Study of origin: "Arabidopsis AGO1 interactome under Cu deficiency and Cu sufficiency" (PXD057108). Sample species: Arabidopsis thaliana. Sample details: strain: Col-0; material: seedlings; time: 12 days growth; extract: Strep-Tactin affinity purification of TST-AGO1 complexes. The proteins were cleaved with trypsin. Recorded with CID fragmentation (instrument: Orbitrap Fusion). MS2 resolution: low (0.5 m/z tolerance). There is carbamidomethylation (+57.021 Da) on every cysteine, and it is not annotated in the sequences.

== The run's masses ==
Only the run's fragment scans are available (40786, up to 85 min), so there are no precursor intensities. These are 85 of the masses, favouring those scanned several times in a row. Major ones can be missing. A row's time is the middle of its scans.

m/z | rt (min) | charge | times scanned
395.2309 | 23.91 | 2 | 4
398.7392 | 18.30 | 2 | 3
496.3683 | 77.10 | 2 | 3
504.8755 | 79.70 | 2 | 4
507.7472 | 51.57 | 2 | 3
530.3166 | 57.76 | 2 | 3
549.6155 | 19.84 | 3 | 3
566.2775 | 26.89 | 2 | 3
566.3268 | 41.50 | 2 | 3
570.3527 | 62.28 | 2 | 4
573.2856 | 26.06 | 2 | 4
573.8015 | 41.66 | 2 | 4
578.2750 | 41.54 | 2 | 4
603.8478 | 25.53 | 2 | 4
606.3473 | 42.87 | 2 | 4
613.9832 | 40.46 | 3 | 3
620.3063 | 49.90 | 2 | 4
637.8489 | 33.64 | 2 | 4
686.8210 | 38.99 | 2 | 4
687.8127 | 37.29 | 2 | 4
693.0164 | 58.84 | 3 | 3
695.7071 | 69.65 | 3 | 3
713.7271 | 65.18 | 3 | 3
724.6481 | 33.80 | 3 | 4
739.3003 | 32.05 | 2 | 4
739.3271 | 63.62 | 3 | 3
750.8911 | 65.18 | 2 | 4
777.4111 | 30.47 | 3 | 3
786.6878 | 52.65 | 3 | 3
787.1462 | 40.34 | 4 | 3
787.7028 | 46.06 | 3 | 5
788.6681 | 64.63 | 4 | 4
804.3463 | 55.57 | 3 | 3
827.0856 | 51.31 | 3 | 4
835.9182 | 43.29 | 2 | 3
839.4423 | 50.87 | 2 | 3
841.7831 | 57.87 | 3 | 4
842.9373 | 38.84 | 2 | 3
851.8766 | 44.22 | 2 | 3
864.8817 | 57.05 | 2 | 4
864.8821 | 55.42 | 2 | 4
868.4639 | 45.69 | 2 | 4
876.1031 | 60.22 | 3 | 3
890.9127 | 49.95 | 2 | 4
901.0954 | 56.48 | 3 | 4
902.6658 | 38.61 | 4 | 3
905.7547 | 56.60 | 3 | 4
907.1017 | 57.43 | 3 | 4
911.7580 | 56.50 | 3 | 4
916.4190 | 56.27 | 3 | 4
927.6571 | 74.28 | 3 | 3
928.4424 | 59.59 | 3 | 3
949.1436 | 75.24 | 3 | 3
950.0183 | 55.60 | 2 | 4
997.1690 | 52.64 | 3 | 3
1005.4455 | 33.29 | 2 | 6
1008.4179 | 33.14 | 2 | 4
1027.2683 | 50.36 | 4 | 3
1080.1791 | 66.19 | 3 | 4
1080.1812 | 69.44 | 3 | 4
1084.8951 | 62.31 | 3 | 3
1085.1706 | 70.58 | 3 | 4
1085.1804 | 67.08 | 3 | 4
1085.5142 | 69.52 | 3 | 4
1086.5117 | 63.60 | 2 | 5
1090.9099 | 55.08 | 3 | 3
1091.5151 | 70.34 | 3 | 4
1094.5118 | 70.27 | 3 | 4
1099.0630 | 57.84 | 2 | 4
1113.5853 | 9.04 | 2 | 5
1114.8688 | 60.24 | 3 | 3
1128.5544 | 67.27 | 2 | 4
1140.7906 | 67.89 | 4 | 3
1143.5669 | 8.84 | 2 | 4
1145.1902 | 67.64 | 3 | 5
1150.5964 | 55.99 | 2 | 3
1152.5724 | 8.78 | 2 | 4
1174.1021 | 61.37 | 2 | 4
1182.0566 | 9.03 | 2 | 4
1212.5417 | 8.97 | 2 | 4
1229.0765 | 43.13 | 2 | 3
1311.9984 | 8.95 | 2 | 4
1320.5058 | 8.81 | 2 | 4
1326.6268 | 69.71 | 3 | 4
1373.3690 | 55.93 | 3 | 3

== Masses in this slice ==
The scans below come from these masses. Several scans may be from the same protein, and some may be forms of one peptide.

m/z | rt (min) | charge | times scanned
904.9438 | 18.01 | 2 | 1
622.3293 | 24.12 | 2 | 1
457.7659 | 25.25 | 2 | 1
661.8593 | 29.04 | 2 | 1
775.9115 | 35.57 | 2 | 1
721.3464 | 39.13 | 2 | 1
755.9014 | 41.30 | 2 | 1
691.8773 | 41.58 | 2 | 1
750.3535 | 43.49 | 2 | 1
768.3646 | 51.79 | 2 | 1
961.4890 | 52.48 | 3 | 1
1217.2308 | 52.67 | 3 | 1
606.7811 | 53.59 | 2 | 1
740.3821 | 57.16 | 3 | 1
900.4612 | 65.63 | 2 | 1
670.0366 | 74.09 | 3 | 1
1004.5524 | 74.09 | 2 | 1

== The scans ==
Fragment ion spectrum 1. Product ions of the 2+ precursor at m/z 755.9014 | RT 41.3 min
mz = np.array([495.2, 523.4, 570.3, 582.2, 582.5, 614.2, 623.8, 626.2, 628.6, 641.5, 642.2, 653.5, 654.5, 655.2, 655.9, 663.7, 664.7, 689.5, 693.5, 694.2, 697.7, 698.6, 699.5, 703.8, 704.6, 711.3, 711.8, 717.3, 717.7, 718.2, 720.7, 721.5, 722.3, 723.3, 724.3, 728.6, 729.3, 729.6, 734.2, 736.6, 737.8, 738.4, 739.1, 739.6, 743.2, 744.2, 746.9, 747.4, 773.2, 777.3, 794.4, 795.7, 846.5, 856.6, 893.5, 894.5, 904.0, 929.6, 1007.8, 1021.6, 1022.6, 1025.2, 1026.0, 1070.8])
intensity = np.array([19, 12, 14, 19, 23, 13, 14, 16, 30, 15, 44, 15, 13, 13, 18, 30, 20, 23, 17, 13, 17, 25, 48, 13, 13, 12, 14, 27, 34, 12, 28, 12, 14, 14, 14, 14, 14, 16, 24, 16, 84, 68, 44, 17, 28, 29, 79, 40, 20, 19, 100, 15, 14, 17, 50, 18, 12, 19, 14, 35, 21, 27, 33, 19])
Putative IDs:
#1 AIASFKVPDYNSAK [0.99]
Matched peaks: 582.5 is y5, 628.6 is y11 2+, 699.5 is b7-H2O, 717.7 is b7, 746.9 is prec-H2O 2+, 794.4 is y7, 893.5 is y8, 894.5 is y8 13C, 929.6 is b9, 1021.6 is y9, 1022.6 is y9 13C

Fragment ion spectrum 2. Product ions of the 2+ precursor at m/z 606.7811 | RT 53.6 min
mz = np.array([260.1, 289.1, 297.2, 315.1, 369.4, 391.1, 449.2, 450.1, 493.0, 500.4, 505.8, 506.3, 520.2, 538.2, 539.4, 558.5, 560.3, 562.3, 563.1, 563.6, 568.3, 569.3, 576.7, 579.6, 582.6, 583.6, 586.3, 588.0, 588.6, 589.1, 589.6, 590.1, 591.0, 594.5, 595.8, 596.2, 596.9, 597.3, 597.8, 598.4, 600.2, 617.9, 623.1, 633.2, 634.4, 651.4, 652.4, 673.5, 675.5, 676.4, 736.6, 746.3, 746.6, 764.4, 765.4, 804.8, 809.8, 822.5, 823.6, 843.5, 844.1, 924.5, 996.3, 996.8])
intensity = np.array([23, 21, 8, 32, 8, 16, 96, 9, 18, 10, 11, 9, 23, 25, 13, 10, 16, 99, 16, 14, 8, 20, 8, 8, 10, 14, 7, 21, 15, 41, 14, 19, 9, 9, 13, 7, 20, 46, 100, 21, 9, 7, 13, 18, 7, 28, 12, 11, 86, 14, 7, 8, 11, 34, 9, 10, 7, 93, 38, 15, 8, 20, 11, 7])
Putative IDs:
#1 SDGMFLLCGGR [0.99]
Matched peaks: 260.1 is b3, 289.1 is y3, 391.1 is b4, 449.2 is y4, 450.1 is y4 13C, 505.8 is y9 2+, 520.2 is b5-H2O, 538.2 is b5, 562.3 is y5, 597.8 is prec-H2O 2+, 633.2 is b6-H2O, 651.4 is b6, 652.4 is b6 13C, 675.5 is y6, 676.4 is y6 13C, 746.3 is b7-H2O, 764.4 is b7, 765.4 is b7 13C, 822.5 is y7, 823.6 is y7 13C, 924.5 is b8

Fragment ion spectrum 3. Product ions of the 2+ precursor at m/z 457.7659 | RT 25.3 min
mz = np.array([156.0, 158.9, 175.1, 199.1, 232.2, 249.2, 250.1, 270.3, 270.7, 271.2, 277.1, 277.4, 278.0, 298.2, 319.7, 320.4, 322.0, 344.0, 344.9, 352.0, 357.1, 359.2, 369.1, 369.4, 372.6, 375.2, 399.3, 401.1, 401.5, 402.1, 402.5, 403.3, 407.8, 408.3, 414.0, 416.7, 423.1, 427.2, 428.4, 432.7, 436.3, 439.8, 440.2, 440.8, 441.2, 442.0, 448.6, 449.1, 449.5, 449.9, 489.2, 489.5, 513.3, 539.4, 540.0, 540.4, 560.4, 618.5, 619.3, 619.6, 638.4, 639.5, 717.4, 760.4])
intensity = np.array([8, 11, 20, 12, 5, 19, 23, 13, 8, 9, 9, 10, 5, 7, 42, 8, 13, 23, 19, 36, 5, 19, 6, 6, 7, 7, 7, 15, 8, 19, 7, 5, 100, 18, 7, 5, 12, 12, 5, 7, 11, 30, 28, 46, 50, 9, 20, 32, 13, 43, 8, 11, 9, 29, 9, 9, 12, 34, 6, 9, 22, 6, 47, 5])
Putative IDs:
#1 IYVHGGLR [0.99]
Matched peaks: 175.1 is y1, 249.2 is a2, 270.3 is y2-H2O or y5 2+, 277.1 is b2, 319.7 is y6 2+, 402.1 is y4, 449.1 is prec-H2O 2+, 513.3 is b4, 539.4 is y5, 638.4 is y6, 639.5 is y6 13C

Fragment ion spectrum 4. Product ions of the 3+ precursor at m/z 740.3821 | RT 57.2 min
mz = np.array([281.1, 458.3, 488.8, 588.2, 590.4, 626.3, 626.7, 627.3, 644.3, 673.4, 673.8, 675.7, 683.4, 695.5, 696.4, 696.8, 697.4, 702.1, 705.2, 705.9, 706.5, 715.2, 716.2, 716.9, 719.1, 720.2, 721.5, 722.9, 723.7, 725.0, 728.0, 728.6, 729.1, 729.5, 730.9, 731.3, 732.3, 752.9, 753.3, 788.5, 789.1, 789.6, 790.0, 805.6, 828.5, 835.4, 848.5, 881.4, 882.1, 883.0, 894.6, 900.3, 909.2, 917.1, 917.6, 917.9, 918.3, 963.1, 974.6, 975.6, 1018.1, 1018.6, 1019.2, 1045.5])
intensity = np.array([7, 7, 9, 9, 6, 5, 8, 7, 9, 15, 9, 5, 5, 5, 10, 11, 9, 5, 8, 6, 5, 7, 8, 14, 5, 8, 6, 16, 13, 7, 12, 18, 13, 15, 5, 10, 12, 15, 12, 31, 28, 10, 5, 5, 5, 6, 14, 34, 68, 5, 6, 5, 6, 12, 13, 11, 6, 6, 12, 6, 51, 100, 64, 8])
Putative IDs:
#1 ALSDAWALDTAQKPYVWQR [0.99]
Matched peaks: 458.3 is b5, 488.8 is y7 2+, 588.2 is y4 or y9 2+, 626.3 is b6-H2O, 644.3 is b6, 696.8 is y11 2+, 715.2 is b7, 716.9 is y18 3+, 752.9 is y12 2+, 788.5 is y13 2+, 828.5 is b8, 848.5 is y6, 881.4 is y14 2+, 917.1 is y15 2+, 974.6 is y16 2+, 1018.1 is y17 2+

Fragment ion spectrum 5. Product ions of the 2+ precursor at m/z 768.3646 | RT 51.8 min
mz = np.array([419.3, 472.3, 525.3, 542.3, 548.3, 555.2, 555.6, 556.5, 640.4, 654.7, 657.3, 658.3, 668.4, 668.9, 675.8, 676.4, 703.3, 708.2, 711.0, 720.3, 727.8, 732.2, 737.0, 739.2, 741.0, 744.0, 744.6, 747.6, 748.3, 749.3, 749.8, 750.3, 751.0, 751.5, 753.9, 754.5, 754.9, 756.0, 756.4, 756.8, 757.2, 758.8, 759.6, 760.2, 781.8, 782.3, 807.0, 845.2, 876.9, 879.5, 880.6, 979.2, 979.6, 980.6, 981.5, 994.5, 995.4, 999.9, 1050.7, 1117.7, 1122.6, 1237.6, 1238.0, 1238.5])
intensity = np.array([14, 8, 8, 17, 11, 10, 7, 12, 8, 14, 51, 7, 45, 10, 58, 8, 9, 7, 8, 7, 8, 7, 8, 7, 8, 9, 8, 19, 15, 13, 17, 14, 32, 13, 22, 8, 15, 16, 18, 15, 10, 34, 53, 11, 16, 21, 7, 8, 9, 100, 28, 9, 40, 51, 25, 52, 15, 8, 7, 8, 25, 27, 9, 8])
Putative IDs:
#1 GQIDQDPSFELMR [0.99]
Matched peaks: 419.3 is y3, 525.3 is b5-NH3, 542.3 is b5, 548.3 is y4, 640.4 is b6-NH3, 657.3 is b6, 658.3 is b6 13C, 675.8 is y11 2+, 754.5 is b7, 759.6 is prec-H2O 2+, 782.3 is y6, 879.5 is y7, 880.6 is y7 13C, 994.5 is y8, 995.4 is y8 13C, 1117.7 is b10, 1122.6 is y9, 1237.6 is y10

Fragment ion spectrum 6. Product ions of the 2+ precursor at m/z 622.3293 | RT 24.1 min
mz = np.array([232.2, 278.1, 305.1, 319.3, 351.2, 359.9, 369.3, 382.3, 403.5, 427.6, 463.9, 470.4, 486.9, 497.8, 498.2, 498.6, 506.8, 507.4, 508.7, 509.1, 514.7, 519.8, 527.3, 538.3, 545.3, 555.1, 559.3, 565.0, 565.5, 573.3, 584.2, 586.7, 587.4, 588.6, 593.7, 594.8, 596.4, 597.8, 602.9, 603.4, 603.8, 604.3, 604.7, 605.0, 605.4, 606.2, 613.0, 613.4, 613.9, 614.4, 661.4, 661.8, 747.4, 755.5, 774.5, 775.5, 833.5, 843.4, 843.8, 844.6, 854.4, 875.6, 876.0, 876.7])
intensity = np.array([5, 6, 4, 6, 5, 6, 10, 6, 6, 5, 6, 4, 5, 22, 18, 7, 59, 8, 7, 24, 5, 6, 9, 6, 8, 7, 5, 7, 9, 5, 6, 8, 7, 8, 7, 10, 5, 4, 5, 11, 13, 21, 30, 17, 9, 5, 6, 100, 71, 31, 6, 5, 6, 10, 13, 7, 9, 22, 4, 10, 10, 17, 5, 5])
Putative IDs:
#1 CAHTLTAVAATK [0.99]
Matched peaks: 232.2 is b2, 319.3 is y3, 351.2 is b3-H2O, 369.3 is b3, 470.4 is b4, 506.8 is y10 2+, 565.5 is b5-H2O, 613.4 is prec-H2O 2+, 661.4 is y7, 755.5 is b7, 774.5 is y8, 775.5 is y8 13C, 854.4 is b8, 875.6 is y9

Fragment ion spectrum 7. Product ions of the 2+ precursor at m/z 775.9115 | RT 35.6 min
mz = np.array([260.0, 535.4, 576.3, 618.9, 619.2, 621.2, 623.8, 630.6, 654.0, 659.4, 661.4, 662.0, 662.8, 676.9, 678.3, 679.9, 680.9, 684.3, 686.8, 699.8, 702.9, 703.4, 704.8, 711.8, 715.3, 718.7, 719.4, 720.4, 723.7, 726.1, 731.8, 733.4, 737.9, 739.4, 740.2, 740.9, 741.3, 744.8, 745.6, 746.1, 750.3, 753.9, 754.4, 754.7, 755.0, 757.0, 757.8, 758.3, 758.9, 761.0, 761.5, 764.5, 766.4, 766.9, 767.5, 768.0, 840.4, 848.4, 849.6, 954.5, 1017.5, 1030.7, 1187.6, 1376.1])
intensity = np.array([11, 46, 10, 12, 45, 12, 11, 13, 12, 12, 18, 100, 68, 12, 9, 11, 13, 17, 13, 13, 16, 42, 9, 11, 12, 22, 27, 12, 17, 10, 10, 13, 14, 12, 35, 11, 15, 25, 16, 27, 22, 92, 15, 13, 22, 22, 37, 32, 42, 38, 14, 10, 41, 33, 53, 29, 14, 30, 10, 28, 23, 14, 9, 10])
Putative IDs:
#1 (ac)-GSKPWLHPAPQYK [0.90]
Matched peaks: 535.4 is y4, 619.2 is y10 2+, 703.4 is y6, 766.9 is prec-H2O 2+, 840.4 is y7, 848.4 is b7, 849.6 is b7 13C

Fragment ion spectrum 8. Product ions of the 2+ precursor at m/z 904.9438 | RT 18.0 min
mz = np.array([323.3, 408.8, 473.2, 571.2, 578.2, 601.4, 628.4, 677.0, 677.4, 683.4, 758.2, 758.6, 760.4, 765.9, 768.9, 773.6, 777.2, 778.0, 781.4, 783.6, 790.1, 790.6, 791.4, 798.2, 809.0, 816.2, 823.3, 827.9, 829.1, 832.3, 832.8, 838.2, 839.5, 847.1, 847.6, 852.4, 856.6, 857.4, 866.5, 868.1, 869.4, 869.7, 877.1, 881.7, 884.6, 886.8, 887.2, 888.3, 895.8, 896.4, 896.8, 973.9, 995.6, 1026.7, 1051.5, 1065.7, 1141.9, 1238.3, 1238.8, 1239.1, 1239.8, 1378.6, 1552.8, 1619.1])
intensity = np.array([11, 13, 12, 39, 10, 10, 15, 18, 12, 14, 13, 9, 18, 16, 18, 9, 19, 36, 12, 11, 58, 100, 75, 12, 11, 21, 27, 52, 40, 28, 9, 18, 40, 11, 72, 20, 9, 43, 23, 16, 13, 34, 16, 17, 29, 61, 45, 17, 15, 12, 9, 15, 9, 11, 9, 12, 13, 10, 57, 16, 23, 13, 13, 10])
Putative IDs: unassigned

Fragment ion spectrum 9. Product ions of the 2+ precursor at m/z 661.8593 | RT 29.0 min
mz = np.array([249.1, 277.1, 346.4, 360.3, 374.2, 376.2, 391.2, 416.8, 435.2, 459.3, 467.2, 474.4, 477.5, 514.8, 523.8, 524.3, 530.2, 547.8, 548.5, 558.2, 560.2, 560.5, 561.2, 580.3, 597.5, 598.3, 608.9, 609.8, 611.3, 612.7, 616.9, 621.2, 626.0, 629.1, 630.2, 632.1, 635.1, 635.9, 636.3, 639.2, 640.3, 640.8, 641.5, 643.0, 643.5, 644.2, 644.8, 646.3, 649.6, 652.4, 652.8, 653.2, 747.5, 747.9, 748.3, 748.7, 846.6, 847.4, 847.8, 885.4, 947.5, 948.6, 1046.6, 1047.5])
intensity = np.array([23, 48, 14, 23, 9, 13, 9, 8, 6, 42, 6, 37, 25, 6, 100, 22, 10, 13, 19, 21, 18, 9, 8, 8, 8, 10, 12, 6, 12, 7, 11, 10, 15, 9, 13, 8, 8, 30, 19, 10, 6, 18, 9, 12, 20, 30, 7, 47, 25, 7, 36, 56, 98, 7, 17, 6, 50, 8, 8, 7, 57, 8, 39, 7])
Putative IDs:
#1 YLVTVTGNDGKR [0.99]
Matched peaks: 249.1 is a2, 277.1 is b2, 360.3 is y3, 374.2 is y7 2+, 376.2 is b3, 459.3 is b4-H2O, 474.4 is y9 2+, 477.5 is b4, 514.8 is y10-H2O 2+, 523.8 is y10 2+, 548.5 is a5, 558.2 is b5-H2O, 580.3 is y11 2+, 646.3 is y6, 653.2 is prec-H2O 2+, 747.5 is y7, 846.6 is y8, 947.5 is y9, 948.6 is y9 13C, 1046.6 is y10, 1047.5 is y10 13C

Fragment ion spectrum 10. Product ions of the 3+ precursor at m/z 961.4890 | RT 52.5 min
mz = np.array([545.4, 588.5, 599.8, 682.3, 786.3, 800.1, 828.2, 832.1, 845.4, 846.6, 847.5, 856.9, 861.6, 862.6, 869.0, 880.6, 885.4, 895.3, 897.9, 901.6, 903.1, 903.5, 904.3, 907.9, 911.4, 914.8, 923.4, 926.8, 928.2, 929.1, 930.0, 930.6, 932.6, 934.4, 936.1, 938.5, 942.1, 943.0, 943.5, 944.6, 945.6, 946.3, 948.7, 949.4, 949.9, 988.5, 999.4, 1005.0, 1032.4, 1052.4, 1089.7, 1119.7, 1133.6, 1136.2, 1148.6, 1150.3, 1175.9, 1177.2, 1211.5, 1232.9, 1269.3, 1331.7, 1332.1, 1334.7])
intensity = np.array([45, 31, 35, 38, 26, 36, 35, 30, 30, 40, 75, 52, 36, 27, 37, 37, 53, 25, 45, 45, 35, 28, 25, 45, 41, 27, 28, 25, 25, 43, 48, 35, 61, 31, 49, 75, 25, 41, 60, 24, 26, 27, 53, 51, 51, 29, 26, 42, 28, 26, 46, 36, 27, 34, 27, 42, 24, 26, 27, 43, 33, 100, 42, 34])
Putative IDs:
#1 DYNSDQKFSISTYSASGVALTSTALKK [0.90]
Matched peaks: 599.8 is b10 2+, 845.4 is b15-H2O 2+, 861.6 is y8, 869.0 is y25 3+, 897.9 is b16 2+, 923.4 is y26 3+, 926.8 is b17 2+, 932.6 is y9, 943.5 is y19 2+, 1175.9 is y12

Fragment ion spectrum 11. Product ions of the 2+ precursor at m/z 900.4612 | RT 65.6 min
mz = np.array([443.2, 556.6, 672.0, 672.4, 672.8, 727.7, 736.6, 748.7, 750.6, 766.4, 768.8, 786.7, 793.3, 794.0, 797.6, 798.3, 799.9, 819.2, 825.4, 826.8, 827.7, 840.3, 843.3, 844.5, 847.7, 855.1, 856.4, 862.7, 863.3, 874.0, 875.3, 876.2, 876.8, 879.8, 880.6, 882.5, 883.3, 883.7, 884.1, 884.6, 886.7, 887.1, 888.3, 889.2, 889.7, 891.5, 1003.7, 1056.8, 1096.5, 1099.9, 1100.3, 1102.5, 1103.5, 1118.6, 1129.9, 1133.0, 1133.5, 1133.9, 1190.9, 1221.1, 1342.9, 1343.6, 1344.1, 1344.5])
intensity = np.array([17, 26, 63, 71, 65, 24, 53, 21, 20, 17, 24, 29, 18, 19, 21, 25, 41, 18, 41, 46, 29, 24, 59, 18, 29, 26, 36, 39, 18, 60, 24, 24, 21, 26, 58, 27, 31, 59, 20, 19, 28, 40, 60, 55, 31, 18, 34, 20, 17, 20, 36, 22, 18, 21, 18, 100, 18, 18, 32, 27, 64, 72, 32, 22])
Putative IDs:
#1 DTLGAPLGDAYGLLMHR [0.90]
Matched peaks: 443.2 is y3, 556.6 is y4, 672.0 is y12 2+, 843.3 is y16 2+, 889.7 is y7, 891.5 is prec-H2O 2+, 1056.8 is b11-H2O, 1133.0 is y10, 1342.9 is y12

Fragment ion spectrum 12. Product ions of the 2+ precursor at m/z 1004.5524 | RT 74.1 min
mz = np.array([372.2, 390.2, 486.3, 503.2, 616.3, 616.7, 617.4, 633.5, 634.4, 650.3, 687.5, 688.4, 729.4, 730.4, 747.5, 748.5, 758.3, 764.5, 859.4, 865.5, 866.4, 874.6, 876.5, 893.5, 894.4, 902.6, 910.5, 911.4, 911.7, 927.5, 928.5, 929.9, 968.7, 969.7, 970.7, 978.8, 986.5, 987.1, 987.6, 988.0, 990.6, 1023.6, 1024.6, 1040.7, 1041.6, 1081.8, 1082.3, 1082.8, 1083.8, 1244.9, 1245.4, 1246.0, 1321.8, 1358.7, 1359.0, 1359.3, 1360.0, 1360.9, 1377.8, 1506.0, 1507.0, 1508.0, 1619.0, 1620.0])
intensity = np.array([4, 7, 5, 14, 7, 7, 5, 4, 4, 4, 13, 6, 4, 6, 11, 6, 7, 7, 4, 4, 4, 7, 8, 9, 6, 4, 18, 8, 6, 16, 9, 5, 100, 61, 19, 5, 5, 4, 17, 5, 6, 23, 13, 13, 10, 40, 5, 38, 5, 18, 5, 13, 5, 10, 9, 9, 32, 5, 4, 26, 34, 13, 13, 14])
Putative IDs:
#1 FNQLFNYLPLAALIENK [0.99]
Matched peaks: 503.2 is b4 or y4, 616.3 is y5, 633.5 is b5-NH3, 650.3 is b5, 687.5 is y6, 688.4 is y6 13C, 747.5 is b6-NH3, 748.5 is b6-NH3 13C, 764.5 is b6, 910.5 is b7-NH3, 911.4 is b7-NH3 13C, 927.5 is b7, 928.5 is b7 13C, 968.7 is y9, 969.7 is y9 13C, 1023.6 is b8-NH3, 1024.6 is b8-NH3 13C, 1040.7 is b8, 1041.6 is b8 13C, 1081.8 is y10, 1244.9 is y11, 1321.8 is b11, 1358.7 is y12, 1506.0 is y13 or b13, 1619.0 is y14 or b14

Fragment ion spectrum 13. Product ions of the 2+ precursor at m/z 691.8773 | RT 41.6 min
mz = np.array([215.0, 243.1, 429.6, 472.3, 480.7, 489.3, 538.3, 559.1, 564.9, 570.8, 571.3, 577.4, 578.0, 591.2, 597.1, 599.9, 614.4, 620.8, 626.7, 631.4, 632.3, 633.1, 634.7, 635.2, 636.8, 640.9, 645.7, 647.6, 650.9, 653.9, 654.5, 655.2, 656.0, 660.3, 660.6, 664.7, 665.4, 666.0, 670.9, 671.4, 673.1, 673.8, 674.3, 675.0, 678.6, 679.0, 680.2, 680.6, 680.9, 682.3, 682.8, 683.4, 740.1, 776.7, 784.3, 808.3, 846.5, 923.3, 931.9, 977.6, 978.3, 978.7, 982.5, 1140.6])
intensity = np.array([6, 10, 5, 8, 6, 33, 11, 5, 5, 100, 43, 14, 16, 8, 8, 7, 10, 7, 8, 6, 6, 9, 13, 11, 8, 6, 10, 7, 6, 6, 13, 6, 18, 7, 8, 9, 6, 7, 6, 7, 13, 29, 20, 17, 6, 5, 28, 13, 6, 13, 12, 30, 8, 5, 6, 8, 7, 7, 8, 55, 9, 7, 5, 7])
Putative IDs:
#1 IEYPENVHLIR [0.99]
Matched peaks: 215.0 is a2, 243.1 is b2, 489.3 is y8 2+, 538.3 is y4, 570.8 is y9 2+, 614.4 is b5-H2O, 635.2 is y10 2+, 682.8 is prec-H2O 2+, 977.6 is y8, 982.5 is b8, 1140.6 is y9

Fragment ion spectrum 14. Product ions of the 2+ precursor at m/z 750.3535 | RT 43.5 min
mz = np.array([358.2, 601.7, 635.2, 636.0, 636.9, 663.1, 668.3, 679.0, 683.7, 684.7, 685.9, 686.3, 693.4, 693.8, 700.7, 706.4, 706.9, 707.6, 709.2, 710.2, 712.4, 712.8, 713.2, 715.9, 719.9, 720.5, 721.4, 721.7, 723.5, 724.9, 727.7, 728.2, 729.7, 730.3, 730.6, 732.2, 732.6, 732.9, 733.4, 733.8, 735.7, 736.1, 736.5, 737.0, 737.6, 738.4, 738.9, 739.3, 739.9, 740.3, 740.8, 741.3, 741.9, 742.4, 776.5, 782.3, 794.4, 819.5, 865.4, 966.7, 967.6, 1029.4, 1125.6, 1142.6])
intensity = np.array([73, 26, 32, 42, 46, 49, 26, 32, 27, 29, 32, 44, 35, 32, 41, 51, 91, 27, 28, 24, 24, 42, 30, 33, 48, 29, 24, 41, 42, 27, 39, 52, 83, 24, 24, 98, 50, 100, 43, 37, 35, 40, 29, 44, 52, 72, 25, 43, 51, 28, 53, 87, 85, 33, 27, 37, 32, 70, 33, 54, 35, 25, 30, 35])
Putative IDs:
#1 SGACSAFLANYNPK [0.90]
Matched peaks: 358.2 is y3, 635.2 is y5, 706.4 is y6, 706.9 is y13 2+, 741.3 is prec-H2O 2+, 776.5 is b8-H2O, 794.4 is b8, 819.5 is y7, 865.4 is b9, 966.7 is y8, 967.6 is y8 13C, 1125.6 is b11-NH3, 1142.6 is b11

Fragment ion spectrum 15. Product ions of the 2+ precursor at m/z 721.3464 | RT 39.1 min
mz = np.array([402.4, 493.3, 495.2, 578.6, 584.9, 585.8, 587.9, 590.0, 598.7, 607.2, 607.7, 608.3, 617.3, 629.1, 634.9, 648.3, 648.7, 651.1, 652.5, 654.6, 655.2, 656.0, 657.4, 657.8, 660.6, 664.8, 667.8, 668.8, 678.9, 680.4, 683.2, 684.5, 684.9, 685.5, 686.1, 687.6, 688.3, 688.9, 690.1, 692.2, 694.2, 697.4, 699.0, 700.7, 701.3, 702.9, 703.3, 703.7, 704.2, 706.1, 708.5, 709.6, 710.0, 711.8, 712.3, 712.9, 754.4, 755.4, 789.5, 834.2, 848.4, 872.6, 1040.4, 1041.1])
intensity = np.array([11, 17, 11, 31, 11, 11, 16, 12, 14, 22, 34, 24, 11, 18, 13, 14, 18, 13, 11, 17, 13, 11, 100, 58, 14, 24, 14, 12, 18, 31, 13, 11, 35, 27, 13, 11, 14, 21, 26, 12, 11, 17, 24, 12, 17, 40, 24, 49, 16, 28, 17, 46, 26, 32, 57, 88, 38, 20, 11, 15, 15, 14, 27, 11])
Putative IDs: no reliable match

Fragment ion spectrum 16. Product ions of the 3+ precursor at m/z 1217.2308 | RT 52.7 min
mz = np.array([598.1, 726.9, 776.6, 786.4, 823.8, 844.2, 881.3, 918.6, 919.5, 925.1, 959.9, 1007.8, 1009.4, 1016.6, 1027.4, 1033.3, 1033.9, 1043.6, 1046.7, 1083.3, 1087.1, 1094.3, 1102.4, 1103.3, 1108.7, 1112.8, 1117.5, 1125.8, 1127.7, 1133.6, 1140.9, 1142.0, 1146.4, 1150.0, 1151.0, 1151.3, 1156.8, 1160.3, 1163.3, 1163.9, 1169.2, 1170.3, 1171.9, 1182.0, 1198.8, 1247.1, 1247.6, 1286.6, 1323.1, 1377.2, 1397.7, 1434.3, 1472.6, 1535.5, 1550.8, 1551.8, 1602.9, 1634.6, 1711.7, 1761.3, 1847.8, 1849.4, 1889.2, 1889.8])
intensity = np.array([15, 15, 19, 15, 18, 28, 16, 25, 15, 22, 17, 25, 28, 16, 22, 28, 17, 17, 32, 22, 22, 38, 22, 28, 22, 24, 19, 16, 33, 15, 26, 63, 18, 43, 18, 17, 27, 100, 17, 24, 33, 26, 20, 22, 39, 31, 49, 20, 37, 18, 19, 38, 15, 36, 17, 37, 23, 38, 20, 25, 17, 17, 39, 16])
Putative IDs:
#1 AAQLGAGTLDEEPSTSDASSPIVESTTDGTANEGDVR with an M+1 precursor [0.60]
#2 AAQLGAGTLDEEPSTSDASSPIVESTTDGTAN(deam)EGDVR [0.10]
#3 none of these [0.30]
A deamidated peptide is hard to tell from a heavier isotope of the unmodified one.
Matched peaks, assuming the first: 881.3 is y17 2+, 918.6 is y9, 919.5 is y9 13C, 1016.6 is y10-NH3, 1146.4 is y23-H2O 2+, 1156.8 is b12, 1198.8 is y24 2+, 1247.1 is y25 2+, 1550.8 is y15, 1889.2 is b20

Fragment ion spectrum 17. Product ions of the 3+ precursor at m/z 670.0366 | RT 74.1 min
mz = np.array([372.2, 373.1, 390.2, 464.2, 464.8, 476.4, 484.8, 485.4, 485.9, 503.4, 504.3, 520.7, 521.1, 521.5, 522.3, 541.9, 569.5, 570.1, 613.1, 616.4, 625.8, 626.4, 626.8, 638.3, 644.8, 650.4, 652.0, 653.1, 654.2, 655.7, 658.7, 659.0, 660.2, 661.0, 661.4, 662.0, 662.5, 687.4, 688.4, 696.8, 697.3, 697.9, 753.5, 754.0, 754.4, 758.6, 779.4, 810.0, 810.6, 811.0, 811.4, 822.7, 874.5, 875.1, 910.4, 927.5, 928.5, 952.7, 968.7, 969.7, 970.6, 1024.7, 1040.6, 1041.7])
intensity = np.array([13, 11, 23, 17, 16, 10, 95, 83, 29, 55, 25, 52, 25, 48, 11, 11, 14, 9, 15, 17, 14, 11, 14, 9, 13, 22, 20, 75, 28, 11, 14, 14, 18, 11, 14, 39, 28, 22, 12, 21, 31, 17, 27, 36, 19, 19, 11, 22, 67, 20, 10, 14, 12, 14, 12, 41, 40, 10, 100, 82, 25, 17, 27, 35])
Same neutral mass as scan 12, at another charge and at about the same time. Shared peaks include that scan's b5, b7, b8, y5, y6 and y9.
Putative IDs:
#1 FNQLFNYLPLAALIENK [0.99]
Matched peaks: 372.2 is b3-H2O or y3-H2O, 390.2 is y3 or b3, 484.8 is y9 2+, 503.4 is y4 or b4, 520.7 is b8 2+, 569.5 is b9 2+, 616.4 is y5, 625.8 is b10 2+, 650.4 is b5, 687.4 is y6, 688.4 is y6 13C, 697.3 is b12 2+, 753.5 is y13 2+ or b13 2+, 758.6 is y7, 810.0 is y14 2+ or b14 2+, 927.5 is b7, 968.7 is y9, 1040.6 is b8

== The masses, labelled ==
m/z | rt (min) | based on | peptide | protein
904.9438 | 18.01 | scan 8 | unlabelled | -
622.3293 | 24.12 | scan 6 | CAHTLTAVAATK | BSL1
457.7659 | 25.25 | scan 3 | IYVHGGLR | BSL1 (or a close relative)
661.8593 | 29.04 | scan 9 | YLVTVTGNDGKR | BSL1
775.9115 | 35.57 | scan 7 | (ac)-GSKPWLHPAPQYK | BSL1
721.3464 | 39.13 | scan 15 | unlabelled | -
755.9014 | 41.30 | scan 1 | AIASFKVPDYNSAK | VDAC2
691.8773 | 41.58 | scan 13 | IEYPENVHLIR | BSL1
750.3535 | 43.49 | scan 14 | SGACSAFLANYNPK | BGAL1
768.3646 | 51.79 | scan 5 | GQIDQDPSFELMR | BSL1
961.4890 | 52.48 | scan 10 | DYNSDQKFSISTYSASGVALTSTALKK | VDAC2
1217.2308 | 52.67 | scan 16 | AAQLGAGTLDEEPSTSDASSPIVESTTDGTANEGDVR with an M+1 precursor (uncertain) | BSL1, if the peptide is right
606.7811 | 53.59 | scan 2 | SDGMFLLCGGR | BSL1
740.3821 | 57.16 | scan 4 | ALSDAWALDTAQKPYVWQR | BSL1
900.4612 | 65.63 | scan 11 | DTLGAPLGDAYGLLMHR | BSL1
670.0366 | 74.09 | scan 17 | FNQLFNYLPLAALIENK | BSL1
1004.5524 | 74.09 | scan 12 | FNQLFNYLPLAALIENK | BSL1

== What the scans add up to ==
- Scans 1 and 10: 2 peptides of Mitochondrial outer membrane protein porin 2 (VDAC2, Q9FJX3). These scans cover residues 22-48 and 92-105 of its 276 residues.
- Scans 2, 3, 4, 5, 6, 7, 9, 11, 12, 13 and 17: 10 peptides of Serine/threonine-protein phosphatase BSL1 (BSL1, Q8L7U5). These scans cover residues 2-14, 31-42, 164-194, 214-241, 314-326, 339-346, 638-648 and 682-698 of its 881 residues. 1 of the peptides could also come from a close relative. Scan 16 may belong here too.